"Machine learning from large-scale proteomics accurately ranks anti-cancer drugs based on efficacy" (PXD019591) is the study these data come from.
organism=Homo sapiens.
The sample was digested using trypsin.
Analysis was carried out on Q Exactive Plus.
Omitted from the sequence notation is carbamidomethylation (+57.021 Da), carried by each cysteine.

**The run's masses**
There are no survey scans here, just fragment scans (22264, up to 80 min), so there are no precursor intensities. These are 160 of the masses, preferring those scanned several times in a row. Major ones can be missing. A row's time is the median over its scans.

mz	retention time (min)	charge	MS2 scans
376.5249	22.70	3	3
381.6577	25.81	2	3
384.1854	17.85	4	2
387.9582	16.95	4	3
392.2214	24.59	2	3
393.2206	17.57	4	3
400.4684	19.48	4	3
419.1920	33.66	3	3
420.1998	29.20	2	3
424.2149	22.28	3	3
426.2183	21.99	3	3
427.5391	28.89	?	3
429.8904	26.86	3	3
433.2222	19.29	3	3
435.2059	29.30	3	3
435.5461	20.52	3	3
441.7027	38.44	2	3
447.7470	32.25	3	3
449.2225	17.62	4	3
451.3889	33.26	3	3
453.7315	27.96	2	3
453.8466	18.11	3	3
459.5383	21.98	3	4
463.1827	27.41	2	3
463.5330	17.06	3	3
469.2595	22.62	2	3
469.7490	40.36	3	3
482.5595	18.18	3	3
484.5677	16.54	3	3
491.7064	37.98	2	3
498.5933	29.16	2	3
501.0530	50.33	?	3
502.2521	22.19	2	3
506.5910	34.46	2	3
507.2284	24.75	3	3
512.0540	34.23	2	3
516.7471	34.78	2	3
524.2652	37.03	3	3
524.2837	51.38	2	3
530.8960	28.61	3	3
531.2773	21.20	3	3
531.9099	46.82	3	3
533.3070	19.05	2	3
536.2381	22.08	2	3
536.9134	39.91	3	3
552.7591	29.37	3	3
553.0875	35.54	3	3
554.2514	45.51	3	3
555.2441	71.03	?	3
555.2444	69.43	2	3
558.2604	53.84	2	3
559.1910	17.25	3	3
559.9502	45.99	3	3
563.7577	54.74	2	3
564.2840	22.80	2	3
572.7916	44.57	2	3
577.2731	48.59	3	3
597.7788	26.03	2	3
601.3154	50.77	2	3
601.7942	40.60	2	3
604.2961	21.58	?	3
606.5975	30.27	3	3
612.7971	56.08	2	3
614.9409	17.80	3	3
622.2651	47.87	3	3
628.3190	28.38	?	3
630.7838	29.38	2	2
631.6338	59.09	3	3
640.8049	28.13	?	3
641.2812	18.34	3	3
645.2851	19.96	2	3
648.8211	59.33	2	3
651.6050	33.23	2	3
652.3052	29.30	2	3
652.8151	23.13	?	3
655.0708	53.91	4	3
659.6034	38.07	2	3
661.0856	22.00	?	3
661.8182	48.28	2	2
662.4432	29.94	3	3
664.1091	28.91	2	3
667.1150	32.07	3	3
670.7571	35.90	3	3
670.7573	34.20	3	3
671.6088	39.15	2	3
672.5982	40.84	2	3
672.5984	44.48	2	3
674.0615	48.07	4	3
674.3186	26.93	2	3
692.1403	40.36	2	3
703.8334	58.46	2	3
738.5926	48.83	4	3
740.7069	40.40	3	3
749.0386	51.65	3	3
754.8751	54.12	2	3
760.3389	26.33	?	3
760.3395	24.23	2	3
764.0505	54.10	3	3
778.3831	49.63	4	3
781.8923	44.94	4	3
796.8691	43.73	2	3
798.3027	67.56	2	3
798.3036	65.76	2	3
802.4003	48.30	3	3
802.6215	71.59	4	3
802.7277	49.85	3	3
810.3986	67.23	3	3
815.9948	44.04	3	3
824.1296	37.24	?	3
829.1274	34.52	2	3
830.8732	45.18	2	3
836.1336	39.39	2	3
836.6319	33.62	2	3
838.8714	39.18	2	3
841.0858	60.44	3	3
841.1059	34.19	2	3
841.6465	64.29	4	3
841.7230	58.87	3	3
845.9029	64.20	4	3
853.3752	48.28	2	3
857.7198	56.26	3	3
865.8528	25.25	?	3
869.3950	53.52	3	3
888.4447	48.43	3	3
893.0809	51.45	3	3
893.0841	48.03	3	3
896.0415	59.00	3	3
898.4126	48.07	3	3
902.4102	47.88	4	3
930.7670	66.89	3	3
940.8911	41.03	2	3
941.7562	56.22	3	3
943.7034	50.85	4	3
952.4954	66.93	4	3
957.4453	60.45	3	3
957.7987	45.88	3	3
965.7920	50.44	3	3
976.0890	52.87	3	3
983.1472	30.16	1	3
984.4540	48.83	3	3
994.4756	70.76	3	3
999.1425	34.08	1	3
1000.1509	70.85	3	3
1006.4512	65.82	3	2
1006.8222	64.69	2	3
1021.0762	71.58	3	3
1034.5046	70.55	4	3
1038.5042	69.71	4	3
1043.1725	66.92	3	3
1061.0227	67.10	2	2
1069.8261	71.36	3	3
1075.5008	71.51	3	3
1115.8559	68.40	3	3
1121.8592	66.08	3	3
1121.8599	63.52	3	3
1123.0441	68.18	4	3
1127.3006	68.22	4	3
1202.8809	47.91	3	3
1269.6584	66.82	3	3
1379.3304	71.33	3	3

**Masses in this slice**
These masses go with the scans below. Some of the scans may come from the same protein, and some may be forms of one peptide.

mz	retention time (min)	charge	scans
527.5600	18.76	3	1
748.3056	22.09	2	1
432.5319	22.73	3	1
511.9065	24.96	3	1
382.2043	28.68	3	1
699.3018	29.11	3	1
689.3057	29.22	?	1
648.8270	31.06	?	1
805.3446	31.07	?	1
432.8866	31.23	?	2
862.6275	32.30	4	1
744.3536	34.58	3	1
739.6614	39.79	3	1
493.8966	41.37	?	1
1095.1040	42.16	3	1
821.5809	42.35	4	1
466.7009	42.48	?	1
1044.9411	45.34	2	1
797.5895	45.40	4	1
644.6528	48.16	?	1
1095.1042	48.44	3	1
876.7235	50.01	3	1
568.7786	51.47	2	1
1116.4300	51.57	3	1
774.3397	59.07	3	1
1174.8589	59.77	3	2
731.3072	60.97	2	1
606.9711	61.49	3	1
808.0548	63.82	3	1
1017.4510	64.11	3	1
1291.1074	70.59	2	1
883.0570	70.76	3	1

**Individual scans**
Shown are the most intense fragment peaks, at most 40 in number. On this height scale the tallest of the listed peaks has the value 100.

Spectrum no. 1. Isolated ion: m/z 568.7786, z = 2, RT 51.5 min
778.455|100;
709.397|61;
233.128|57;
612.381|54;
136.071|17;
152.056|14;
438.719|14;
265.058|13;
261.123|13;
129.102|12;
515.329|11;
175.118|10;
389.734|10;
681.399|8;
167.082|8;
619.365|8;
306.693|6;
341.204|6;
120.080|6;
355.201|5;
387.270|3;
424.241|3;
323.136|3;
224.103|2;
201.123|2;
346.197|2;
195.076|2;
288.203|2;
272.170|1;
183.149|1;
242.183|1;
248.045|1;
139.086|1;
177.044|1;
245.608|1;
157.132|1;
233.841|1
Peak assignments: y1 +R at 175.118; y2 +L at 288.203; y3 +V at 387.270; y5 +GA at 515.329; y6 +P at 612.381; y6^2 at 306.693; y8^2 +PS[Phospho] at 438.719; b2 +PY at 261.123; y7-H3PO4 at 681.399; y7-H3PO4^2 at 341.204; y8-H3PO4 at 778.455; y8-H3PO4^2 at 389.734; a2 at 233.128; int. PS[Phospho] at 265.058
Ranked matches: {"PYPS[Phospho]PGAVLR": "99%"}

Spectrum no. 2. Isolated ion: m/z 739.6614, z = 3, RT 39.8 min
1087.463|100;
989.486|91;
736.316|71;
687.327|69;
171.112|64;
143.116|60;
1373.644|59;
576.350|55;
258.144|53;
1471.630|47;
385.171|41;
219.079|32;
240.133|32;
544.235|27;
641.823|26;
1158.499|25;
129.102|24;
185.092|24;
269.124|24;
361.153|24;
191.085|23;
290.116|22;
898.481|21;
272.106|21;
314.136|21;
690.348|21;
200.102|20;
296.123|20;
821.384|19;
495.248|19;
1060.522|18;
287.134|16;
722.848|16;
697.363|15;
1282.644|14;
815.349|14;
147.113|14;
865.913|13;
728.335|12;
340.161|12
Peak assignments: y1 +K at 147.113; y5 at 576.350; y9 at 1087.463; y9^2 at 544.235; y10 +A at 1158.499; y13 +PSE at 1471.630; y13^2 at 736.316; y15^2 +SA at 815.349; b2 +VA at 171.112; b3 +S at 258.144; y1-H2O at 129.102; y9-H3PO4 at 989.486; y9-H3PO4^2 at 495.248; y10-H3PO4 at 1060.522; y13-H3PO4 at 1373.644; y13-H3PO4^2 at 687.327; y14-H3PO4^2 at 722.848; y17-H3PO4^2 at 865.913; b3-H2O at 240.133; b8-H2O at 728.335; a2 at 143.116; int. PS at 185.092; int. SM-CO at 191.085; int. AQ at 200.102; int. SM at 219.079; int. AQS-H2O at 269.124; int. ASM-H2O at 272.106; int. AQS at 287.134; int. ASM at 290.116; int. PSE-H2O at 296.123; int. PSE at 314.136; int. ASMA at 361.153; int. APSE at 385.171
Ranked matches: {"VASMAQSAPSEAPSCS[Phospho]PFGKK": "90%", "VASMAQSAPSEAPS[Phospho]CSPFGKK": "10%"}

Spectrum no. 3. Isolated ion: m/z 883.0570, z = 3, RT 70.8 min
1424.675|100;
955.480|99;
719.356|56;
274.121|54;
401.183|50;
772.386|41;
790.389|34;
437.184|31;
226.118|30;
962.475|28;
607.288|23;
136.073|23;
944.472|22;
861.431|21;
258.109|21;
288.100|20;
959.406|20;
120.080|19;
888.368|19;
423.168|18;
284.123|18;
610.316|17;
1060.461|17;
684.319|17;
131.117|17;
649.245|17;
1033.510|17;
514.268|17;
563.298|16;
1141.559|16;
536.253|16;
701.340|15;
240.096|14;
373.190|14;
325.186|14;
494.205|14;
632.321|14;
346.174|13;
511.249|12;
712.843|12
Peak assignments: y5 at 563.298; y8 +ASS[Phospho] at 888.368; y9 +A at 959.406; y10 +T at 1060.461; b2 +LC at 274.121; b3 +Y at 437.184; b4 +V at 536.253; b5 +A at 607.288; y6-H3PO4 at 632.321; y7-H3PO4 at 719.356; y8-H3PO4 at 790.389; y9-H3PO4 at 861.431; y10-H3PO4 at 962.475; y11-H3PO4 at 1033.510; int. CYV at 423.168; int. CYVA at 494.205; immonium F at 120.080
Ranked matches: {"LCYVALDFEQEM[Oxidation]ATAASS[Phospho]SSLEK isolated at M+1": "65%", "LCYVALDFEQEM[Oxidation]ATAASSSS[Phospho]LEK isolated at M+1": "10%", "LCYVALDFEQEM[Oxidation]ATAASSS[Phospho]SLEK isolated at M+1": "10%"}

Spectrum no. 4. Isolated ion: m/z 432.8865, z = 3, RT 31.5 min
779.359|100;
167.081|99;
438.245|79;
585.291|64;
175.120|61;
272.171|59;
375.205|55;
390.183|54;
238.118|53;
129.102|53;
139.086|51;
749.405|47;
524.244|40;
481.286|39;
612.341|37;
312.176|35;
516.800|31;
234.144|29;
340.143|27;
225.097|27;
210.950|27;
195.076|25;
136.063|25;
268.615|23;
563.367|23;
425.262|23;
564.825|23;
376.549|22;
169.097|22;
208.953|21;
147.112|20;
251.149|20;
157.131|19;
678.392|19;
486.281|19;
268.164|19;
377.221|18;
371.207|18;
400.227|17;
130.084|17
Peak assignments: y1 +K at 147.112; y2 +S at 234.144; y3 +H at 371.207; y5 +LQ at 612.341; y6 +H at 749.405; y6^2 at 375.205; y8^2 +VL at 481.286; y9^2 +A at 516.800; y10^3 +P at 377.221; y1-H2O at 129.102; y1-NH3 at 130.084; b2-H3PO4 at 167.081; b3-H3PO4 at 238.118; precursor-H3PO4^3 at 400.227; int. PAV at 268.164
Ranked matches: {"S[Phospho]PAVLHLQHSK": "99%"}

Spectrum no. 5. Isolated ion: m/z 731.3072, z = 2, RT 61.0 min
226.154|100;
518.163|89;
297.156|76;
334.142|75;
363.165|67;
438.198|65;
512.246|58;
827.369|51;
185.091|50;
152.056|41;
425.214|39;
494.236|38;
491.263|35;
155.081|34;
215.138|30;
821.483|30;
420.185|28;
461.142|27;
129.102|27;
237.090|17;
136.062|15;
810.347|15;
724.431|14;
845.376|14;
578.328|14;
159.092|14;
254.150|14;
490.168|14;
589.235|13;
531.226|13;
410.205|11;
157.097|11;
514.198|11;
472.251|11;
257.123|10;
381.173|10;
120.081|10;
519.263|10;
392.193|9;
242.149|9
Peak assignments: y2 +SM at 237.090; y3 +P at 334.142; b4 at 381.173; b5 +G at 438.198; y5-H3PO4 at 531.226; y8-H3PO4 at 827.369; b4-H2O at 363.165; b5-H2O at 420.185; b6-H2O at 519.263; a2 at 155.081; a5 at 410.205; int. PGV at 254.150; int. PAQ at 297.156; int. PAQQ at 425.214
Ranked matches: {"[Gln->pyro-Glu]-QATPGVPAQQS[Phospho]PSM": "75%", "[Gln->pyro-Glu]-QAT[Phospho]PGVPAQQSPSM": "15%"}

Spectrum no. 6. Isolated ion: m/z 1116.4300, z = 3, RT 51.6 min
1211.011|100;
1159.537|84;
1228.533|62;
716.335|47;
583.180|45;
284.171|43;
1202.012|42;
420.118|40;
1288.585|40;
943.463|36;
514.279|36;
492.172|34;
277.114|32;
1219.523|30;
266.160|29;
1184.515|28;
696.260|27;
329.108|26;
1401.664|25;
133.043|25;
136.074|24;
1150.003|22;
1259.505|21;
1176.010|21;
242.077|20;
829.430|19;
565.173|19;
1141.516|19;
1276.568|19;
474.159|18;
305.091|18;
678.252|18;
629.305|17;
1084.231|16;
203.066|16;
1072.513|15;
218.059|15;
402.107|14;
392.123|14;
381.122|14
Peak assignments: y2 +HK at 284.171; y4 +MV at 514.279; y5 +D at 629.305; y6 +S at 716.335; y8 +NL at 943.463; y9 +E at 1072.513; y10 +S at 1159.537; y11 +E at 1288.585; y12 +L at 1401.664; b2 +DS at 203.066; b4 +GC at 420.118; b5 +Y at 583.180; b6 +I at 696.260; y2-H2O at 266.160; b3-H2O at 242.077; b4-H2O at 402.107; b5-H2O at 565.173; b6-H2O at 678.252; a4 at 392.123; int. GC at 218.059; int. SGC at 305.091; int. GCY at 381.122; immonium C(cam) at 133.043; immonium Y at 136.074
Ranked matches: {"DSGCYISS[Phospho]GNS[Phospho]DNGKEDLESENLSDMVHK": "50%", "DSGCYIS[Phospho]SGNS[Phospho]DNGKEDLESENLSDMVHK": "30%", "DSGCYIS[Phospho]S[Phospho]GNSDNGKEDLESENLSDMVHK": "20%"}

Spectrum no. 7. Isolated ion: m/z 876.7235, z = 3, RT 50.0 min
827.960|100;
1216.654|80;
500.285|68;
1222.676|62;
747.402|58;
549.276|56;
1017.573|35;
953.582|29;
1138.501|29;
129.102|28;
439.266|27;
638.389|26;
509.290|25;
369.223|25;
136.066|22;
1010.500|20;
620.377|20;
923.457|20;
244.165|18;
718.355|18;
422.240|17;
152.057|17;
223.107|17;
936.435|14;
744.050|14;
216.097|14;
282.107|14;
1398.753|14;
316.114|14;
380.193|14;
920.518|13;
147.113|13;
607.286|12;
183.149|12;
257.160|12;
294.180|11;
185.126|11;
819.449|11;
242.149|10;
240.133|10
Peak assignments: y1 +K at 147.113; y2 +P at 244.165; y6 at 638.389; y9 +PGQ at 920.518; y10 +P at 1017.573; y10^2 at 509.290; y1-H2O at 129.102; y6-H2O at 620.377; y10-H2O^2 at 500.285; b3-H2O at 282.107; b11-H3PO4 at 1138.501; int. PPGQ at 380.193
Ranked matches: {"DSPLGPCRGES[Phospho]PPT[Phospho]PPGQPPISPK": "40%", "DS[Phospho]PLGPCRGESPPT[Phospho]PPGQPPISPK": "25%", "DS[Phospho]PLGPCRGES[Phospho]PPTPPGQPPISPK": "15%", "DSPLGPCRGES[Phospho]PPTPPGQPPIS[Phospho]PK": "5%"}

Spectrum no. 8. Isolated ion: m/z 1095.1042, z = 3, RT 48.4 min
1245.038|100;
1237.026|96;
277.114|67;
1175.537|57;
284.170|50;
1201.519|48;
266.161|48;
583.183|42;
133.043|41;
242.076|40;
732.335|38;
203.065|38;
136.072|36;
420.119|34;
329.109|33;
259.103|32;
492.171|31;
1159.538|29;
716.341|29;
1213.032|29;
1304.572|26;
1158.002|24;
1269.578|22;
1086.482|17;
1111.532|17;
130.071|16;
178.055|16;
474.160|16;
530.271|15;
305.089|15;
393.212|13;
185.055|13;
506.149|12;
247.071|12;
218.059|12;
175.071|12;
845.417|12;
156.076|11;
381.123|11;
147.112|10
Peak assignments: y1 +K at 147.112; y2 +H at 284.170; y4 +M[Oxidation]V at 530.271; y6 +SD at 732.335; y7 +L at 845.417; y10 +SEN at 1175.537; y11 +E at 1304.572; b2 +DS at 203.065; b4 +GC at 420.119; b5 +Y at 583.183; y2-H2O at 266.161; y10-CH4SO at 1111.532; b2-H2O at 185.055; b3-H2O at 242.076; a2 at 175.071; int. SGN at 259.103; int. SGC at 305.089; int. GCY at 381.123; immonium C(cam) at 133.043
Ranked matches: {"DSGCYIS[Phospho]SGNSDNGKEDLESENLSDM[Oxidation]VHK": "40%", "DSGCYISS[Phospho]GNSDNGKEDLESENLSDM[Oxidation]VHK": "25%", "DSGCYISSGNS[Phospho]DNGKEDLESENLSDM[Oxidation]VHK": "20%"}

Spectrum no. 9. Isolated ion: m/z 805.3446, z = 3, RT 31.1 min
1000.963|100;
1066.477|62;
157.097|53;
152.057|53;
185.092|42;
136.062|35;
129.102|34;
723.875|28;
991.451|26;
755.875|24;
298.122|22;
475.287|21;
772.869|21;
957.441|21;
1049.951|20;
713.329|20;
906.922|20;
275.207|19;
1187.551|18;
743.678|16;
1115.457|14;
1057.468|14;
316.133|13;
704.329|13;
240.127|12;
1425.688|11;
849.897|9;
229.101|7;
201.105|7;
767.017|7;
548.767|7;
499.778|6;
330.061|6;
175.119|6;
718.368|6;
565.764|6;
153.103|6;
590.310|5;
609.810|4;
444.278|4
Peak assignments: y2 +KK at 275.207; y4 +AE at 475.287; y5 +D at 590.310; y6 +Q at 718.368; y19^2 at 1049.951; y20^2 +M at 1115.457; b2 +SP at 185.092; b3 +M at 316.133; y1-H2O at 129.102; y10-H3PO4^2 at 565.764; y11-H3PO4 at 1187.551; y13-H3PO4 at 1425.688; y13-H3PO4^2 at 713.329; y16-H3PO4^2 at 849.897; y17-H3PO4^2 at 906.922; y18-H3PO4^2 at 957.441; y19-H3PO4^2 at 1000.963; y20-H3PO4^2 at 1066.477; b3-H2O at 298.122; a2 at 157.097; int. PM-CO at 201.105; int. PM at 229.101
Ranked matches: {"SPMSTNSSVHTGS[Phospho]DVEQDAEKK": "95%"}

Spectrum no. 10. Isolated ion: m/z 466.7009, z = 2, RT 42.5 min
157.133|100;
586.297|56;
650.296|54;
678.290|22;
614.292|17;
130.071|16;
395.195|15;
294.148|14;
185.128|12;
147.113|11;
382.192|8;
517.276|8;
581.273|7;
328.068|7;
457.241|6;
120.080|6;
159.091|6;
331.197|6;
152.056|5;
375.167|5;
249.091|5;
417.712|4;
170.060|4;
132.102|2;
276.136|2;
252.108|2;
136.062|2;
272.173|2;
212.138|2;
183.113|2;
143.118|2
Peak assignments: y1 +K at 147.113; y2 +M[Oxidation] at 294.148; y3 +T at 395.195; y4 +W at 581.273; b2 +AI at 185.128; y2-H2O at 276.136; y3-CH4SO at 331.197; y4-CH4SO at 517.276; y5-H3PO4 at 650.296; y6-H3PO4^2 at 382.192; a2 at 157.133; precursor-H3PO4^2 at 417.712; int. TM[Oxidation] at 249.091; immonium W at 159.091
Ranked matches: {"AIS[Phospho]WTM[Oxidation]K": "99%"}

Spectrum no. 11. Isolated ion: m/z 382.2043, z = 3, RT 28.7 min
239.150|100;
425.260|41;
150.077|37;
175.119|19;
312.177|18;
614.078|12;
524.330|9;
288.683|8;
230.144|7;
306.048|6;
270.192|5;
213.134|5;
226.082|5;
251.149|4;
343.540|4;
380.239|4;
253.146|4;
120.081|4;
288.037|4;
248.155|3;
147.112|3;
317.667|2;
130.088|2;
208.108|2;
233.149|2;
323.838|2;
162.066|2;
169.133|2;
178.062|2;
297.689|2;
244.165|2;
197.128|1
Peak assignments: y1 +R at 175.119; y2 +H at 312.177; y3 +L at 425.260; y3^2 at 213.134; y4 +V at 524.330; b2 +RL at 270.192
Ranked matches: {"RLSS[Phospho]PVLHR": "65%", "RLS[Phospho]SPVLHR": "35%"}

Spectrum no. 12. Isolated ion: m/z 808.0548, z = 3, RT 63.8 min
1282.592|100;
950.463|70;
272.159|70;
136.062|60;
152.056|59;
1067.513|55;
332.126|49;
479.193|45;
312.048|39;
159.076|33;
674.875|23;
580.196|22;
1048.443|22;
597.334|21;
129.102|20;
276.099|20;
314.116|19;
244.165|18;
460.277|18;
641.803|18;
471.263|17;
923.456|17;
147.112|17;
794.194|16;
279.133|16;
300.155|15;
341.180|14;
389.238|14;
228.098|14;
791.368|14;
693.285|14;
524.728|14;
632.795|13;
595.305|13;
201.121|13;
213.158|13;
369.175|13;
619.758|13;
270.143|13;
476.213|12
Peak assignments: y1 +K at 147.112; y3 +LE at 389.238; y4 +A at 460.277; y5 +H at 597.334; b2 +TG at 159.076; b3 +I at 272.159; y1-H2O at 129.102; y8-H3PO4 at 923.456; y10-H3PO4 at 1067.513; y12-H3PO4 at 1282.592; y12-H3PO4^2 at 641.803; y15-H3PO4^2 at 791.368; a3 at 244.165; int. LDA at 300.155
Ranked matches: {"TGIASSILDAISQGSES[Phospho]QHALEK": "50%", "TGIASSILDAISQGS[Phospho]ESQHALEK": "35%"}

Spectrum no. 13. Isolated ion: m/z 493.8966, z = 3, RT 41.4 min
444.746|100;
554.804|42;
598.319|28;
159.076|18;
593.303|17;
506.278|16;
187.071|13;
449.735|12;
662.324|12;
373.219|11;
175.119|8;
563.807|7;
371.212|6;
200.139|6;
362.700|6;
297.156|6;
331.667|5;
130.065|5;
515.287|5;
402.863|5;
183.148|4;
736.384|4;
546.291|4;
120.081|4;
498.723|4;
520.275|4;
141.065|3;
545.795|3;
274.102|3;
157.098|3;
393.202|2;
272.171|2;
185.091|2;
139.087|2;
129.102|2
Peak assignments: y1 +R at 175.119; y3 +PT at 373.219; y7^2 at 498.723; y9^3 +PI at 402.863; b2 +DA at 187.071; b3 +S at 274.102; y7-H3PO4^2 at 449.735; y8-H3PO4^2 at 506.278; y9-H3PO4^2 at 554.804; y10-H3PO4^2 at 598.319; a2 at 159.076; int. SP-CO at 157.098; int. SP at 185.091
Ranked matches: {"DASPINRWS[Phospho]PTR": "98%"}

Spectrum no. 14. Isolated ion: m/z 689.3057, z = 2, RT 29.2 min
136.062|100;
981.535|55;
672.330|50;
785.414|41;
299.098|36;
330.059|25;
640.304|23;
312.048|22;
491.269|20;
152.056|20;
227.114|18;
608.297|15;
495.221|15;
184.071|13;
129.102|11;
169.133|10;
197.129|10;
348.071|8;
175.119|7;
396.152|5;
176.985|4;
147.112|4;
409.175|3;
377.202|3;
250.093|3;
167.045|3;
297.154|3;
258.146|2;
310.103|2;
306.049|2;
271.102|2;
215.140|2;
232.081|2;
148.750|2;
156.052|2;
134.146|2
Peak assignments: y1 +K at 147.112; y3 +TE at 377.202; y6 +GTH at 672.330; y7 +I at 785.414; y9 +PV at 981.535; y9^2 at 491.269; y1-H2O at 129.102; y2-H2O at 258.146; b2-H3PO4 at 184.071; b3-H3PO4 at 299.098; b4-H3PO4 at 396.152; b5-H3PO4 at 495.221; b6-H3PO4 at 608.297; int. PV-CO at 169.133; int. PV at 197.129
Ranked matches: {"NS[Phospho]DPVIGTHTEK": "99%"}

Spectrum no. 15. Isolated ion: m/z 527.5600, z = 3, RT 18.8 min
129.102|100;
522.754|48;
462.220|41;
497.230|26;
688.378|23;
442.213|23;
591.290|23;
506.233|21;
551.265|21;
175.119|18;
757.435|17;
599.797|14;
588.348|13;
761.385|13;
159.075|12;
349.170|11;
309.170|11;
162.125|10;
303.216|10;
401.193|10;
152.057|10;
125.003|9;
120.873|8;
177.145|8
Peak assignments: y1 +R at 175.119; y2 +K at 303.216; y6^2 at 309.170; y8 +GS at 761.385; y11^2 +PGE at 522.754; y12^2 +G at 551.265; y13^2 +P at 599.797; b2 +AS at 159.075
Ranked matches: {"ASGS[Phospho]PGPGEGSAGGEKR": "95%"}

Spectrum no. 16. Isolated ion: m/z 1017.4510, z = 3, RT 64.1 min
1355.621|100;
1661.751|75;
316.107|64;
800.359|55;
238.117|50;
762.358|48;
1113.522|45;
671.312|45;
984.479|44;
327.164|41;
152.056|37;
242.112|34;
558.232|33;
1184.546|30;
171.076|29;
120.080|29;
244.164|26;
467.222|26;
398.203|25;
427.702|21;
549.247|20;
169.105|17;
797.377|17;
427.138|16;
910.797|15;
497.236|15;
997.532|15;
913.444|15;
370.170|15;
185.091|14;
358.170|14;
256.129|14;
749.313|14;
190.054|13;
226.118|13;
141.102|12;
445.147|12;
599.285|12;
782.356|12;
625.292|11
Peak assignments: y2 +HC at 316.107; y3 +E at 445.147; y4 +L at 558.232; y5 +L at 671.312; y6 +E at 800.359; y7 +L at 913.444; y8 +A at 984.479; y9 +E at 1113.522; y13 at 1355.621; y15^2 +PA at 762.358; y3-H2O at 427.138; b2-H2O at 171.076; b3-H2O at 242.112; b6-H2O at 497.236; b10-H3PO4 at 797.377; int. PS at 185.091; int. PAG at 226.118; int. APS-H2O at 238.117; int. APS at 256.129; int. APSA at 327.164; int. PSAAA at 398.203
Ranked matches: {"STAPSAAAS[Phospho]ASASAAASSPAGGGAEALELLEHC": "20%", "STAPSAAASASASAAASS[Phospho]PAGGGAEALELLEHC": "15%", "STAPS[Phospho]AAASASASAAASSPAGGGAEALELLEHC": "15%", "S[Phospho]TAPSAAASASASAAASSPAGGGAEALELLEHC": "10%"}

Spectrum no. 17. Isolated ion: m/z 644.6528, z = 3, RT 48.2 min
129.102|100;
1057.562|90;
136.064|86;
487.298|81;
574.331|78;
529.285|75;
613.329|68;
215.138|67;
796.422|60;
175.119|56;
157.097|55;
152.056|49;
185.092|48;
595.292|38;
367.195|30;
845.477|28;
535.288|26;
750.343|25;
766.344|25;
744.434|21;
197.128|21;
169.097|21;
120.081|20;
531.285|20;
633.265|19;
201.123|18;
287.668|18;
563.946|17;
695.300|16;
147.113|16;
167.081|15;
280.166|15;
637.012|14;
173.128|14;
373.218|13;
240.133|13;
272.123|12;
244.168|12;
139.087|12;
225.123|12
Peak assignments: y1 +R at 175.119; y4 +PSK at 487.298; y5 +S at 574.331; y5^2 at 287.668; y7 +GL at 744.434; y8 +T at 845.477; y10 +PD at 1057.562; y10^2 at 529.285; y12^2 +PA at 613.329; y16^3 at 563.946; y3-NH3 at 373.218; y16-H3PO4^2 at 796.422; b2-H2O at 225.123; a2 at 215.138; int. PS-CO at 157.097; int. PS-H2O at 167.081; int. PA at 169.097; int. SL-CO at 173.128; int. PS at 185.092; int. SL at 201.123; int. SPS at 272.123; int. PSLS[Phospho]PA at 633.265
Ranked matches: {"ELPSLS[Phospho]PAPDTGLSPSKR": "60%", "ELPS[Phospho]LSPAPDTGLSPSKR": "30%"}

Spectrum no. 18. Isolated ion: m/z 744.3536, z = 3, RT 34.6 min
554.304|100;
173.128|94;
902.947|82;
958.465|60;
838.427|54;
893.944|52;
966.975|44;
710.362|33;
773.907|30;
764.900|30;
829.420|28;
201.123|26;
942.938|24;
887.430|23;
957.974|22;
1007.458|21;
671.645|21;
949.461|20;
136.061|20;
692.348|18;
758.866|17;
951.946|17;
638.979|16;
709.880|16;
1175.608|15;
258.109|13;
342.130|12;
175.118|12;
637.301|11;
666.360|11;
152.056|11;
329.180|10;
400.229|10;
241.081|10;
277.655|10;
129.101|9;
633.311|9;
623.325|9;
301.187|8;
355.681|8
Peak assignments: y1 +R at 175.118; y4 +GPA at 400.229; y6 +PG at 554.304; y6^2 at 277.655; y13^2 at 637.301; y15^2 +SR at 758.866; y17^2 +EQ at 887.430; y18^2 +E at 951.946; b2 +SL at 201.123; b3 +Q at 329.180; b8 at 958.465; y7-H3PO4 at 623.325; y8-H3PO4 at 710.362; y8-H3PO4^2 at 355.681; y13-H3PO4 at 1175.608; y14-H3PO4^2 at 666.360; y15-H3PO4^2 at 709.880; y16-H3PO4^2 at 773.907; y17-H3PO4^2 at 838.427; y18-H3PO4^2 at 902.947; y18-H2O^2 at 942.938; y19-H3PO4^2 at 966.975; y19-NH3^2 at 1007.458; a2 at 173.128; a3 at 301.187; int. QE at 258.109
Ranked matches: {"SLQEEQSRPPTAVSS[Phospho]PGGPAR": "90%", "SLQEEQSRPPTAVS[Phospho]SPGGPAR": "10%"}

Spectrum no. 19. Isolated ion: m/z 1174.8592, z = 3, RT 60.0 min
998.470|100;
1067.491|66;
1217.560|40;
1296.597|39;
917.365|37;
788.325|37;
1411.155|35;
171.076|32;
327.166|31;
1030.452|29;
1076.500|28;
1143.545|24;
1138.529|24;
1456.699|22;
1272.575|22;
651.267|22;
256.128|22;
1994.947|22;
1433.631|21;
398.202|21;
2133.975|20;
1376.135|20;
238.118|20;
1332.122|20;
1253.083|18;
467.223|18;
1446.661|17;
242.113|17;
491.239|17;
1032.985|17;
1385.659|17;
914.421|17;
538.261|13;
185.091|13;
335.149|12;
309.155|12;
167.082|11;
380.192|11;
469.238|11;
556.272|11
Peak assignments: y2 +CR at 335.149; y4 +GV at 491.239; y5 +C at 651.267; y6 +H at 788.325; y7 +E at 917.365; y8 +L at 1030.452; y9 +L at 1143.545; y10 +E at 1272.575; y11 +L at 1385.659; y12 +A at 1456.699; y17^2 at 914.421; y19^2 +PA at 998.470; y29^2 at 1433.631; y20-H3PO4^2 at 1032.985; y21-H3PO4^2 at 1076.500; b2-H2O at 171.076; b3-H2O at 242.113; int. PS-H2O at 167.082; int. PS at 185.091; int. APS-H2O at 238.118; int. APS at 256.128; int. APSA at 327.166; int. LEH at 380.192; int. PSAAA at 398.202
Ranked matches: {"STAPSAAASASASAAASS[Phospho]PAGGGAEALELLEHCGVCR": "85%"}

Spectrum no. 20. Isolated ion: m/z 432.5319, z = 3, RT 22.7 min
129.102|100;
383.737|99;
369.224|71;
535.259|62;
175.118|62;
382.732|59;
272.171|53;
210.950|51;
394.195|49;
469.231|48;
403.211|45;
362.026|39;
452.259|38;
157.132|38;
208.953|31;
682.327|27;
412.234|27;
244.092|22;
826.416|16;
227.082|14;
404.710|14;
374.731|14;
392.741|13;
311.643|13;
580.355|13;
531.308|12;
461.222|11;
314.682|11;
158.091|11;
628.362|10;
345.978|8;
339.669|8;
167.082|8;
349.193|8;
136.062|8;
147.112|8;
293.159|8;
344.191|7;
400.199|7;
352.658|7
Peak assignments: y1 +R at 175.118; y2 +P at 272.171; y3 +M at 403.211; y4 +K at 531.308; y5 +P at 628.362; y5^2 at 314.682; y1-NH3 at 158.091; y6-H3PO4^2 at 349.193; y7-H3PO4 at 826.416; y9-H3PO4^2 at 535.259; a3 at 344.191
Ranked matches: {"KDQES[Phospho]PKMPR": "99%"}

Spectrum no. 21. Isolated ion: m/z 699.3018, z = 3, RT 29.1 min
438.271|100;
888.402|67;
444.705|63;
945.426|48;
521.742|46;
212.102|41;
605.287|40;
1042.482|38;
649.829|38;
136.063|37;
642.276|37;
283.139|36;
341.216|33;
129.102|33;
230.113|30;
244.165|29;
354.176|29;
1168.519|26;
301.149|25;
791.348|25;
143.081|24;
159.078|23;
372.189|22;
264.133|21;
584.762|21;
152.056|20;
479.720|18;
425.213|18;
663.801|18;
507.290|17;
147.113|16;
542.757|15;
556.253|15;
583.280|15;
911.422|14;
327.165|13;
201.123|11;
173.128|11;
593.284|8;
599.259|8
Peak assignments: y1 +K at 147.113; y7 at 605.287; y9 +GE at 791.348; y10 +P at 888.402; y10^2 at 444.705; y11 +G at 945.426; y12 +P at 1042.482; y12^2 at 521.742; b2 +AA at 143.081; b3 +S at 230.113; b4 +A at 301.149; b5 +A at 372.189; y1-H2O at 129.102; y13-H3PO4^2 at 556.253; y14-H3PO4 at 1168.519; y14-H3PO4^2 at 584.762; y16-H3PO4^2 at 663.801; b3-H2O at 212.102; b4-H2O at 283.139; b5-H2O at 354.176; b6-H2O at 425.213; b8-H2O at 583.280
Ranked matches: {"AASAAAASAASGS[Phospho]PGPGEGSAGGEK": "95%"}

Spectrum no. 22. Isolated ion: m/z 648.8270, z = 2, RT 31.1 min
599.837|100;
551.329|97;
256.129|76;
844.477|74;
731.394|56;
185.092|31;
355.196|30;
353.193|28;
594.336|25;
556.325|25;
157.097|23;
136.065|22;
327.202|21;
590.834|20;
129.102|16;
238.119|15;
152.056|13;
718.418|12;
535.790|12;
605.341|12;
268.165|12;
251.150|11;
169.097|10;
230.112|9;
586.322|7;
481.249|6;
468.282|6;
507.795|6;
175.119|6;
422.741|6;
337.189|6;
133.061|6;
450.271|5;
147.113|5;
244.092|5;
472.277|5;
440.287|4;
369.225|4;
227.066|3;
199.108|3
Peak assignments: y1 +K at 147.113; b2 +SP at 185.092; b3 +A at 256.129; b4 +V at 355.196; b5 +L at 468.282; b6 +H at 605.341; b7 +L at 718.418; y1-H2O at 129.102; y3-H3PO4 at 353.193; y4-H3PO4 at 481.249; y5-H3PO4 at 594.336; y6-H3PO4 at 731.394; y7-H3PO4 at 844.477; y7-H3PO4^2 at 422.741; y8-H3PO4^2 at 472.277; y9-H3PO4^2 at 507.795; y10-H3PO4^2 at 556.325; b3-H2O at 238.119; b4-H2O at 337.189; b5-H2O at 450.271; a2 at 157.097; a4 at 327.202; a5 at 440.287; precursor-H3PO4^2 at 599.837; int. PA at 169.097; int. LH at 251.150; int. PAV at 268.165
Ranked matches: {"SPAVLHLQHS[Phospho]K": "99%"}

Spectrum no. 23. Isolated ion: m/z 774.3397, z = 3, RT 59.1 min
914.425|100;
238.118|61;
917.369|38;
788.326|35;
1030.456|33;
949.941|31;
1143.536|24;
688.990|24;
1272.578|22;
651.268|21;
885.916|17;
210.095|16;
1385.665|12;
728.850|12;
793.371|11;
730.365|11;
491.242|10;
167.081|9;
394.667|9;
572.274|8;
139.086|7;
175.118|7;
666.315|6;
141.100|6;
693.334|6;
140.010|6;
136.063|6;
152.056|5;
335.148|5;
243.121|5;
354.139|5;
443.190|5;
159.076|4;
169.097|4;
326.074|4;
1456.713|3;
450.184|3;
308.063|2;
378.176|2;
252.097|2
Relative to scan 19, this peptide measures about 1201.56 Da lighter. The peaks in common include that scan's y6, y7, y8, y9, y10, y11, y12 and y17^2.
Peak assignments: y1 +R at 175.118; y2 +C at 335.148; y4 +GV at 491.242; y5 +C at 651.268; y6 +H at 788.326; y6^2 at 394.667; y7 +E at 917.369; y8 +L at 1030.456; y9 +L at 1143.536; y9^2 at 572.274; y10 +E at 1272.578; y11 +L at 1385.665; y11^2 at 693.334; y12 +A at 1456.713; y12^2 at 728.850; y13^2 +E at 793.371; y16^2 +GGA at 885.916; y17^2 +G at 914.425; y18^2 +A at 949.941; b2 +AS at 159.076; b3 +S[Phospho] at 326.074; y7-H2O^2 at 450.184; b3-H2O at 308.063; int. PA-CO at 141.100; int. PA at 169.097
Ranked matches: {"ASS[Phospho]PAGGGAEALELLEHCGVCR": "95%"}

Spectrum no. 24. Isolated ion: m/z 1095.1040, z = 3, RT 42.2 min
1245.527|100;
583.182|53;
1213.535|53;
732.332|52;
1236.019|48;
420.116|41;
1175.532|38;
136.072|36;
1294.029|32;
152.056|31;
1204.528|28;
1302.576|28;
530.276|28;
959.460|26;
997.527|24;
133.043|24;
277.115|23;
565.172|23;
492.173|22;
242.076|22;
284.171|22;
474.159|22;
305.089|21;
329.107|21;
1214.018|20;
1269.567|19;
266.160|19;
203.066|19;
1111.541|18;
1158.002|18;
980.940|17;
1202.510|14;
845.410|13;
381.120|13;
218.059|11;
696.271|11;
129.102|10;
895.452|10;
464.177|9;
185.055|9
Peak assignments: y2 +HK at 284.171; y4 +M[Oxidation]V at 530.276; y6 +SD at 732.332; y7 +L at 845.410; y8 +N at 959.460; y10 +SE at 1175.532; y17^2 at 980.940; b2 +DS at 203.066; b4 +GC at 420.116; b5 +Y at 583.182; b6 +I at 696.271; y1-H2O at 129.102; y2-H2O at 266.160; y10-CH4SO at 1111.541; y23-H3PO4^2 at 1245.527; b2-H2O at 185.055; b3-H2O at 242.076; b5-H2O at 565.172; int. GC at 218.059; int. SGC at 305.089; int. GCY at 381.120; immonium C(cam) at 133.043
Ranked matches: {"DSGCYISS[Phospho]GNSDNGKEDLESENLSDM[Oxidation]VHK": "35%", "DSGCYISSGNS[Phospho]DNGKEDLESENLSDM[Oxidation]VHK": "30%", "DSGCYIS[Phospho]SGNSDNGKEDLESENLSDM[Oxidation]VHK": "20%"}

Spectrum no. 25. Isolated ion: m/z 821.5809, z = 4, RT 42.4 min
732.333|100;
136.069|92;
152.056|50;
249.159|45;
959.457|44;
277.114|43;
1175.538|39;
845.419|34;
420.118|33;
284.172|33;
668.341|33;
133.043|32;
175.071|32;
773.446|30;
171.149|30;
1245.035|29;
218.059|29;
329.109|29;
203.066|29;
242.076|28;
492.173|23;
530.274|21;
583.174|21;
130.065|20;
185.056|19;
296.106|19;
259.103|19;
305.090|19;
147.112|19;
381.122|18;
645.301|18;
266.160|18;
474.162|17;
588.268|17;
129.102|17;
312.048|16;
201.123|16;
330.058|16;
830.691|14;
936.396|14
Peak assignments: y1 +K at 147.112; y2 +H at 284.172; y4 +M[Oxidation]V at 530.274; y5 +D at 645.301; y6 +S at 732.333; y7 +L at 845.419; y8 +N at 959.457; y10 +SE at 1175.538; y10^2 at 588.268; b2 +DS at 203.066; b4 +GC at 420.118; b5 +Y at 583.174; y1-H2O at 129.102; y2-H2O at 266.160; b2-H2O at 185.056; b3-H2O at 242.076; a2 at 175.071; int. LS at 201.123; int. GC at 218.059; int. SGN at 259.103; int. SGC at 305.090; int. GCY at 381.122; immonium C(cam) at 133.043
Ranked matches: {"DSGCYIS[Phospho]SGNSDNGKEDLESENLSDM[Oxidation]VHK": "30%", "DSGCYISS[Phospho]GNSDNGKEDLESENLSDM[Oxidation]VHK": "30%", "DSGCYISSGNS[Phospho]DNGKEDLESENLSDM[Oxidation]VHK": "25%"}

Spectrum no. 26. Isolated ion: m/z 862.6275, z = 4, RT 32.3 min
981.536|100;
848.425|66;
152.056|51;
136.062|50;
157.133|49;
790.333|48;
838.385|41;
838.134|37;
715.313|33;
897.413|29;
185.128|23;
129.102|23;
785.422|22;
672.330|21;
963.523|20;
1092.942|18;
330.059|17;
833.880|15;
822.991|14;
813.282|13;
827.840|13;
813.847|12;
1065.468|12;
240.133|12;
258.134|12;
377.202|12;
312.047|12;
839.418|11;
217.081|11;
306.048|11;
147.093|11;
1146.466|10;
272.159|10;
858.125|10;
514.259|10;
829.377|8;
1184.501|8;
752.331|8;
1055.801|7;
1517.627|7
Relative to scan 14, this peptide measures about 2069.88 Da heavier. The peaks in common include that scan's y3, y6, y7 and y9.
Peak assignments: y3 +TEK at 377.202; y4 +H at 514.259; y6 +GT at 672.330; y7 +I at 785.422; y9 +PV at 981.536; y15^2 at 897.413; b2 +AL at 185.128; b3 +S at 272.159; b10 at 1146.466; b14 at 1517.627; b15^2 +H at 827.840; b21^3 at 822.991; y1-H2O at 129.102; y9-H2O at 963.523; y15-H3PO4^2 at 848.425; a2 at 157.133; precursor-H3PO4^4 at 838.134; precursor-H2O^4 at 858.125; int. SE at 217.081; precursor-H3PO4^4+i at 838.385
Ranked matches: {"ALSEEKDEEDGENAHPYRNS[Phospho]DPVIGTHTEK": "90%"}

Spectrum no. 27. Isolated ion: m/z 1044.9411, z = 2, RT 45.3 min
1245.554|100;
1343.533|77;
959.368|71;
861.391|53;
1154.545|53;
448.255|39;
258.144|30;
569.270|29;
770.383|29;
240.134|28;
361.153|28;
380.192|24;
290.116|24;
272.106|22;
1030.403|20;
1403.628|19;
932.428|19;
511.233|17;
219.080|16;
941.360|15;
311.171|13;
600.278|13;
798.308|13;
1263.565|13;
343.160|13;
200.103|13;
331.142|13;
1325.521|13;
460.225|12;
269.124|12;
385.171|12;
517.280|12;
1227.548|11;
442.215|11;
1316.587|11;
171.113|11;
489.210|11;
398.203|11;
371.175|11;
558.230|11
Relative to scan 2, the neutral mass is about 128.09 Da lighter. Recurring here: scan 2's b2 and b3. Moved by the same mass: that scan's y5 to 448.255 (y4 here), y9 to 959.368 (y8 here), y10 to 1030.403 (y9 here), y13 to 1343.533 (y12 here).
Peak assignments: y4 at 448.255; y8 at 959.368; y9 +A at 1030.403; y12 +PSE at 1343.533; b2 +VA at 171.113; b3 +S at 258.144; b5 +MA at 460.225; y5-H3PO4 at 517.280; y8-H3PO4 at 861.391; y8-H2O at 941.360; y9-H3PO4 at 932.428; y12-H3PO4 at 1245.554; y12-H2O at 1325.521; y13-H3PO4 at 1316.587; y14-H3PO4 at 1403.628; b3-H2O at 240.134; b4-H2O at 371.175; b5-H2O at 442.215; int. AQ at 200.103; int. SM at 219.080; int. ASM-H2O at 272.106; int. ASM at 290.116; int. MAQ at 331.142; int. SAPS at 343.160; int. ASMA at 361.153; int. APSE at 385.171
Ranked matches: {"VASMAQSAPSEAPSCS[Phospho]PFGK": "98%"}

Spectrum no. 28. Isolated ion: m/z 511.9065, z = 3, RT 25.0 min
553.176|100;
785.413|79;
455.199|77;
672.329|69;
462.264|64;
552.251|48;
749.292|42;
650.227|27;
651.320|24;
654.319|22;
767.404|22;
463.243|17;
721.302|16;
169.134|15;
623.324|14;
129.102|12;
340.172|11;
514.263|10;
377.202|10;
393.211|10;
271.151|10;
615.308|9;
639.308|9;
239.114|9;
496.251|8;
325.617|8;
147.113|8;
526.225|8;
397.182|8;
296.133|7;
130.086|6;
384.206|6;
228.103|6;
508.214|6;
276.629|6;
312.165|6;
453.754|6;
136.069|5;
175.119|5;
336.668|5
Compared with scan 14, the neutral mass is about 156.10 Da heavier. Shared peaks include that scan's y1, y3, y6 and y7.
Peak assignments: y1 +K at 147.113; y3 +TE at 377.202; y4 +H at 514.263; y5 +T at 615.308; y6 +G at 672.329; y6^2 at 336.668; y7 +I at 785.413; y7^2 at 393.211; b2 +RN at 271.151; b4 +S[Phospho]D at 553.176; b5 +P at 650.227; b5^2 at 325.617; b6 +V at 749.292; y1-H2O at 129.102; y1-NH3 at 130.086; y4-H2O at 496.251; y6-H2O at 654.319; y7-H2O at 767.404; y7-H2O^2 at 384.206; b3-H3PO4 at 340.172; b4-H3PO4 at 455.199; b4-H3PO4^2 at 228.103; b5-H3PO4 at 552.251; b5-H3PO4^2 at 276.629; b6-H3PO4 at 651.320; a6 at 721.302; int. TH at 239.114; int. GTH at 296.133; int. GTHT at 397.182
Ranked matches: {"RNS[Phospho]DPVIGTHTEK": "99%"}

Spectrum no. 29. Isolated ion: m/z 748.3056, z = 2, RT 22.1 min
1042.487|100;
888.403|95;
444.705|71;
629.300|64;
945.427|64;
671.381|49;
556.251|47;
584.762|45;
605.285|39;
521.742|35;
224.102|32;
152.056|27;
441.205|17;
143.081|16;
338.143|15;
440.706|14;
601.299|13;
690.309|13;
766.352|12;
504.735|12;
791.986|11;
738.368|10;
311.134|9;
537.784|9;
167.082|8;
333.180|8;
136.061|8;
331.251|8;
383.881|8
Compared with scan 21, this peptide measures about 600.29 Da lighter. The peaks in common include that scan's b2, y7, y10, y10^2, y11, y12 and y12^2.
Peak assignments: y3 +GEK at 333.180; y7 at 605.285; y10 +PGE at 888.403; y10^2 at 444.705; y11 +G at 945.427; y12 +P at 1042.487; y12^2 at 521.742; b2 +AA at 143.081; y13-H3PO4^2 at 556.251; y14-H3PO4^2 at 584.762
Ranked matches: {"AASGS[Phospho]PGPGEGSAGGEK": "90%"}

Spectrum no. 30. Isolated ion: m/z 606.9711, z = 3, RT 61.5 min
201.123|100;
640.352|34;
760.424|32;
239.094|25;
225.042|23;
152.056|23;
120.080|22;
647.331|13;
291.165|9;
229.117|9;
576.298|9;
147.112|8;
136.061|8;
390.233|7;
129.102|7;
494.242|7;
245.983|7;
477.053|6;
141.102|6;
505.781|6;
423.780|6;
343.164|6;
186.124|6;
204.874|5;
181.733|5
Peak assignments: y1 +K at 147.112; y3 +GS at 291.165; y4 +V at 390.233; y6 +GE at 576.298; y7 +A at 647.331; y8 +I at 760.424; y10^2 +HL at 505.781; b2 +DL at 229.117; b3 +N at 343.164; y1-H2O at 129.102; y13-H3PO4^2 at 640.352; a2 at 201.123
Ranked matches: {"DLNVS[Phospho]VTHLIAGEVGSK": "75%", "DLNVSVT[Phospho]HLIAGEVGSK": "25%"}

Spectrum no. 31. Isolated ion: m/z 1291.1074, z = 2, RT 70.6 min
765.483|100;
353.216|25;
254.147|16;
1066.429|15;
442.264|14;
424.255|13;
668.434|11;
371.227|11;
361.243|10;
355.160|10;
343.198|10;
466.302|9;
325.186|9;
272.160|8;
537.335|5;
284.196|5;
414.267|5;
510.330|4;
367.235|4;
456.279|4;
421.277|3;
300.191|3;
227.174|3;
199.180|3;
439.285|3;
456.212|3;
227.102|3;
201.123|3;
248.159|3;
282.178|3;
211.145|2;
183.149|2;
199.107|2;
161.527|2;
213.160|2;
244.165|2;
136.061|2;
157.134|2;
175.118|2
Peak assignments: y2 +TK at 248.159; y3 +L at 361.243; y6 +PPL at 668.434; y7 +P at 765.483; b3 +ASL at 272.160; b4 +V at 371.227; b5 +A at 442.264; b3-H2O at 254.147; b4-H2O at 353.216; b5-H2O at 424.255; b6-H2O at 537.335; a3 at 244.165; a5 at 414.267; int. LP-CO at 183.149; int. PE-CO at 199.107; int. LL-CO at 199.180; int. SL at 201.123; int. LP at 211.145; int. LV at 213.160; int. PE at 227.102; int. LL at 227.174; int. ALP at 282.178; int. LVA at 284.196; int. SLV at 300.191; int. PEQ at 355.160; int. PPLL at 421.277
Ranked matches: {"ASLVALPEQTAS[Phospho]EEET[Phospho]PPPLLTK": "50%", "ASLVALPEQT[Phospho]ASEEET[Phospho]PPPLLTK": "30%", "ASLVALPEQT[Phospho]AS[Phospho]EEETPPPLLTK": "10%"}

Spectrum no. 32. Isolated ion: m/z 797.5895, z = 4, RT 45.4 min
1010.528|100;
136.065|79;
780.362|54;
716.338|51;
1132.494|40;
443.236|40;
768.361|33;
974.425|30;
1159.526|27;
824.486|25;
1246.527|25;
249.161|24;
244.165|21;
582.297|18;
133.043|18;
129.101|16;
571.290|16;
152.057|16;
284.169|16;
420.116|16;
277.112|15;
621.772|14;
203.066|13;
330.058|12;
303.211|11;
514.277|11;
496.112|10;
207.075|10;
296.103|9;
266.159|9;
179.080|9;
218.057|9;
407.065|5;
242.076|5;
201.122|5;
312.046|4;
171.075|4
Peak assignments: y2 +HK at 284.169; y4 +MV at 514.277; y6 +SD at 716.338; y10 at 1159.526; y23^2 at 1246.527; b2 +DS at 203.066; b4 +GC at 420.116; y1-H2O at 129.101; y2-H2O at 266.159; b3-H2O at 242.076; immonium C(cam) at 133.043
Ranked matches: {"DSGCYISSGNSDNGKEDLESENLSDMVHK": "90%"}

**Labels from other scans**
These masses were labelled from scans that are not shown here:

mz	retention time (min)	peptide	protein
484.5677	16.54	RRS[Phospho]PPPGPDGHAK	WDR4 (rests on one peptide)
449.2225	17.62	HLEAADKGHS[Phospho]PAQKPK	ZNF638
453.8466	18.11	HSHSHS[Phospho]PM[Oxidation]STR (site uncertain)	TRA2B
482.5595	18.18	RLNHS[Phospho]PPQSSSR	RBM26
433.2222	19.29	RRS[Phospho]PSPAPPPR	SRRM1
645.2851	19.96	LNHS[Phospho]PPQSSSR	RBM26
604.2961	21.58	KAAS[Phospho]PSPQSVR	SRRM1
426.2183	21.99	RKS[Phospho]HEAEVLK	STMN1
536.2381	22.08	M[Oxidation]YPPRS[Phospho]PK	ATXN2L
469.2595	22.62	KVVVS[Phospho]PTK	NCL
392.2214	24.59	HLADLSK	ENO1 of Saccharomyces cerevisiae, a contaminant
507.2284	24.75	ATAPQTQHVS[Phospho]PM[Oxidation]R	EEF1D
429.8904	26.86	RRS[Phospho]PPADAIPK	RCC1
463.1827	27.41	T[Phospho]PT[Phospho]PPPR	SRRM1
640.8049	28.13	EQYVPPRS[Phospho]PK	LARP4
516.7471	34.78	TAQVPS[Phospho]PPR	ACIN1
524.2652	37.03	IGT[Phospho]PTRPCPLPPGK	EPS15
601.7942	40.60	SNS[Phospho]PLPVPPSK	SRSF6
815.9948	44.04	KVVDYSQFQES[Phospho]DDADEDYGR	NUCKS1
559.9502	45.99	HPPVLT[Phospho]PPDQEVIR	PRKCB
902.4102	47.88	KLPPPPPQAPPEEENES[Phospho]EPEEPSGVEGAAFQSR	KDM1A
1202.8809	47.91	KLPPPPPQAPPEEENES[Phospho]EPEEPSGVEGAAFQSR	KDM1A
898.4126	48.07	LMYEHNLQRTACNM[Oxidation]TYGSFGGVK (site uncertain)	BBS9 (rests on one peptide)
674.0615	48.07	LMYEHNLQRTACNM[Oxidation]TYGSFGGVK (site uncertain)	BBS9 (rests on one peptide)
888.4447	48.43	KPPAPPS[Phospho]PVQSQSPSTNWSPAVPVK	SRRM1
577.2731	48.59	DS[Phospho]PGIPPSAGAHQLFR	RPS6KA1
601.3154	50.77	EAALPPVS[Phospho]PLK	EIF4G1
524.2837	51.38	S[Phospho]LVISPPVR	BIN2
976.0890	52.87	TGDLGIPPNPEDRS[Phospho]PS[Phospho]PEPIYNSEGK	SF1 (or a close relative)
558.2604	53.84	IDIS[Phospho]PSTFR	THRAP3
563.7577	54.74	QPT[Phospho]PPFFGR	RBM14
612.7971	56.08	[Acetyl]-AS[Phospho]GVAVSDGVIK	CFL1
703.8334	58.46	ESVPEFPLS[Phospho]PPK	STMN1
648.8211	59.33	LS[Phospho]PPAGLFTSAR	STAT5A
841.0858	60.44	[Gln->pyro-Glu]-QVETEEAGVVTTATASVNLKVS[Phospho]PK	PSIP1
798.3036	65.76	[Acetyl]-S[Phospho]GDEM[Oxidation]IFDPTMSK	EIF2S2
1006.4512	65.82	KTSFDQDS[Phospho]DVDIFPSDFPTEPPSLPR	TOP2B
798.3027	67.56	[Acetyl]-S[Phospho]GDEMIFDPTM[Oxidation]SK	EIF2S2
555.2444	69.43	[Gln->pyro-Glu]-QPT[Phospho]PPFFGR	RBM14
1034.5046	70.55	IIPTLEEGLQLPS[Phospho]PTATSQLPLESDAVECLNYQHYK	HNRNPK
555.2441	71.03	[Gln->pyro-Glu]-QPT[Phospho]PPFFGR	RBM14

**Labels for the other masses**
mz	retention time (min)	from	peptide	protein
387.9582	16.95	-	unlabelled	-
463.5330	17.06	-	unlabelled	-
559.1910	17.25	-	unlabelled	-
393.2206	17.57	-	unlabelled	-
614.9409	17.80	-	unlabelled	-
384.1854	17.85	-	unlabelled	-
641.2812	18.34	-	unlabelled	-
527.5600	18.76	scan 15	ASGS[Phospho]PGPGEGSAGGEKR	TRIM28
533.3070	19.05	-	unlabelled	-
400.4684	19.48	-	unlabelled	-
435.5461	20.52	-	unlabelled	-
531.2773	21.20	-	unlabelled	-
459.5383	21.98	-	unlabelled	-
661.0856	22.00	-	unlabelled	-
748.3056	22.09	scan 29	AASGS[Phospho]PGPGEGSAGGEK	TRIM28
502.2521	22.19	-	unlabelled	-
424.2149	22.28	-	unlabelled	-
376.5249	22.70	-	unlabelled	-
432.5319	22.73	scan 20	KDQES[Phospho]PKMPR	INPP5D
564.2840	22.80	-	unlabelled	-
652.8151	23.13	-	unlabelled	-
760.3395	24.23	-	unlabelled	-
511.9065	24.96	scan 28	RNS[Phospho]DPVIGTHTEK	SAMSN1
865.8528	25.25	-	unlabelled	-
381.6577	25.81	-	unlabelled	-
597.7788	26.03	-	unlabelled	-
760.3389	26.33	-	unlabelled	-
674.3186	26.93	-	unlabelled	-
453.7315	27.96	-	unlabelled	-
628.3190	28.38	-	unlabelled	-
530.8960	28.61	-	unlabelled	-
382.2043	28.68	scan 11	RLSS[Phospho]PVLHR (site uncertain)	DBN1
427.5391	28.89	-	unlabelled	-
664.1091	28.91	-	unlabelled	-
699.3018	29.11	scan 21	AASAAAASAASGS[Phospho]PGPGEGSAGGEK	TRIM28
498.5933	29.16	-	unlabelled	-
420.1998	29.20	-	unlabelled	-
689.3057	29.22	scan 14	NS[Phospho]DPVIGTHTEK	SAMSN1
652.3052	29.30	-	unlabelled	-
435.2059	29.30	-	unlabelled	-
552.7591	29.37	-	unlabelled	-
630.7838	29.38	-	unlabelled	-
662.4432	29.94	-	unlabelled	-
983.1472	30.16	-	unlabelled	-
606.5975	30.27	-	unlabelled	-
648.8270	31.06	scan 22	SPAVLHLQHS[Phospho]K	INPP5D
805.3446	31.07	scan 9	SPMSTNSSVHTGS[Phospho]DVEQDAEKK	ZMYND8
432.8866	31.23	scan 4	S[Phospho]PAVLHLQHSK	INPP5D
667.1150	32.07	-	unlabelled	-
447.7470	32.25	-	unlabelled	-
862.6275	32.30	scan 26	ALSEEKDEEDGENAHPYRNS[Phospho]DPVIGTHTEK	SAMSN1
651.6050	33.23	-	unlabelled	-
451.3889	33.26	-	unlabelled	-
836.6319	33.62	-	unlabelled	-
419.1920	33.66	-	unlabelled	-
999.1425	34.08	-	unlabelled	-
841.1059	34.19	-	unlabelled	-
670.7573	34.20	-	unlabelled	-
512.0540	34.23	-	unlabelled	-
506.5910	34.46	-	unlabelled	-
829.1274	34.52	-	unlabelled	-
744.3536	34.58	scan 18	SLQEEQSRPPTAVSS[Phospho]PGGPAR (site uncertain)	SLC4A1AP
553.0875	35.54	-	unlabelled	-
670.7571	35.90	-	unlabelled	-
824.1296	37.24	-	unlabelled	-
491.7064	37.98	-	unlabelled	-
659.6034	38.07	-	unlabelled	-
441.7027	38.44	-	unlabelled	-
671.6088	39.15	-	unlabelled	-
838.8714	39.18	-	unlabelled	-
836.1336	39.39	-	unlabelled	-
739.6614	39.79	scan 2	VASMAQSAPSEAPSCS[Phospho]PFGKK (site uncertain)	MPP1
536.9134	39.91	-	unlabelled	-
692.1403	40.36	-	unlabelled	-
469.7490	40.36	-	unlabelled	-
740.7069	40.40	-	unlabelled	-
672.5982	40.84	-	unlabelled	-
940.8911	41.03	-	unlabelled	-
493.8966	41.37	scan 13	DASPINRWS[Phospho]PTR	PRP4K
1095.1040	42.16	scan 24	DSGCYISS[Phospho]GNSDNGKEDLESENLSDM[Oxidation]VHK (site uncertain)	SAMSN1
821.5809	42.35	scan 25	DSGCYIS[Phospho]SGNSDNGKEDLESENLSDM[Oxidation]VHK (site uncertain)	SAMSN1
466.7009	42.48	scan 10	AIS[Phospho]WTM[Oxidation]K	SAMSN1
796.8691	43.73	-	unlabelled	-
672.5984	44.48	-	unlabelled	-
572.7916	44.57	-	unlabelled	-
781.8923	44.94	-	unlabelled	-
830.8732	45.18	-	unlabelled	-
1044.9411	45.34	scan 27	VASMAQSAPSEAPSCS[Phospho]PFGK	MPP1
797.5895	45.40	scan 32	DSGCYISSGNSDNGKEDLESENLSDMVHK	SAMSN1
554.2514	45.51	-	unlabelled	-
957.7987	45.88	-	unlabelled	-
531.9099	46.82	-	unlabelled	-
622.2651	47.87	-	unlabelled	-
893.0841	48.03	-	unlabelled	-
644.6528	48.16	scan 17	ELPSLS[Phospho]PAPDTGLSPSKR (site uncertain)	PI4KB
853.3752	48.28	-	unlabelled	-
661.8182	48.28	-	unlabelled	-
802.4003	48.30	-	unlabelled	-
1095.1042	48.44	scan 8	DSGCYIS[Phospho]SGNSDNGKEDLESENLSDM[Oxidation]VHK (site uncertain)	SAMSN1
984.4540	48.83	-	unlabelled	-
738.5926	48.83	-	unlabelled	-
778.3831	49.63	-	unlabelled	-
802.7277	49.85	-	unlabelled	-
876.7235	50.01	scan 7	DSPLGPCRGES[Phospho]PPT[Phospho]PPGQPPISPK (site uncertain)	INPP5D
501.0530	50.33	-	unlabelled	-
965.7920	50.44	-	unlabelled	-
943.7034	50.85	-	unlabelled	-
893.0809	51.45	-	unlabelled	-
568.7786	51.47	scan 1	PYPS[Phospho]PGAVLR	PQBP1
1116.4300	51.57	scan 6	DSGCYISS[Phospho]GNS[Phospho]DNGKEDLESENLSDMVHK (site uncertain)	SAMSN1
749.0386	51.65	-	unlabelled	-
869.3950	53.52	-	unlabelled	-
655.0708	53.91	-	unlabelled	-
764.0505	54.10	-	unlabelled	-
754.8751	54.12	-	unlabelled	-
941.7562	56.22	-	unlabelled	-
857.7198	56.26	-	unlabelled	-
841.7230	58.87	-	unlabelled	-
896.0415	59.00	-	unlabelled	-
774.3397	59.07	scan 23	ASS[Phospho]PAGGGAEALELLEHCGVCR	TRIM28
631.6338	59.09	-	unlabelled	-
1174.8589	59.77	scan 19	STAPSAAASASASAAASS[Phospho]PAGGGAEALELLEHCGVCR	TRIM28
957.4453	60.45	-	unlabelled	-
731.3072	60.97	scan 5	[Gln->pyro-Glu]-QATPGVPAQQS[Phospho]PSM (site uncertain)	KDM1A
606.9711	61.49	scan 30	DLNVS[Phospho]VTHLIAGEVGSK (site uncertain)	TOPBP1
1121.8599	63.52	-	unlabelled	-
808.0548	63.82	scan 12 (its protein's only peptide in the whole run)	TGIASSILDAISQGSES[Phospho]QHALEK (site uncertain)	RAVER2 (rests on one peptide)
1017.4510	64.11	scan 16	STAPSAAAS[Phospho]ASASAAASSPAGGGAEALELLEHC (only a guess)	TRIM28, if the peptide is right
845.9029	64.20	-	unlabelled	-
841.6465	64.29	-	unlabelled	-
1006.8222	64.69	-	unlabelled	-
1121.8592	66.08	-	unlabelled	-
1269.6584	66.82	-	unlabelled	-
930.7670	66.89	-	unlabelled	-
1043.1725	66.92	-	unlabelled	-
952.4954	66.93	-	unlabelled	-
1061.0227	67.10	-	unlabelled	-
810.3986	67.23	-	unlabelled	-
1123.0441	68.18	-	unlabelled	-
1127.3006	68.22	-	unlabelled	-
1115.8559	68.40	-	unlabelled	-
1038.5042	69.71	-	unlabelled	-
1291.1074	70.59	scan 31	ASLVALPEQTAS[Phospho]EEET[Phospho]PPPLLTK (site uncertain)	ACIN1
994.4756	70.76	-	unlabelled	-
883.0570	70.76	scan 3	LCYVALDFEQEM[Oxidation]ATAASS[Phospho]SSLEK isolated at M+1 (site uncertain)	ACTG1 (or a close relative)
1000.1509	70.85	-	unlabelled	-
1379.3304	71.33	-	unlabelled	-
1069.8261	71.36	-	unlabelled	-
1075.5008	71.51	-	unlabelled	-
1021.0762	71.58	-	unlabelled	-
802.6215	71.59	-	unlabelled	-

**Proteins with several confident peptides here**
- Scans 2 and 27: 2 peptides of 55 kDa erythrocyte membrane protein (MPP1, Q00013). These scans cover residues 228-248 of its 466 residues.
- Scans 4, 7, 20 and 22: 3 peptides of Phosphatidylinositol 3,4,5-trisphosphate 5-phosphatase 1 (INPP5D, Q92835). These scans cover residues 950-973, 1035-1044 and 1147-1157 of its 1189 residues.
- Scans 6, 8, 10, 14, 24, 25, 26, 28 and 32: 5 peptides of SAM domain-containing protein SAMSN-1 (SAMSN1, Q9NSI8). These scans cover residues 72-78, 88-117 and 337-365 of its 373 residues.
- Scans 15, 19, 21, 23 and 29: 5 peptides of Transcription intermediary factor 1-beta (TRIM28, Q13263). These scans cover residues 7-69 of its 835 residues. Scan 16 may belong here too.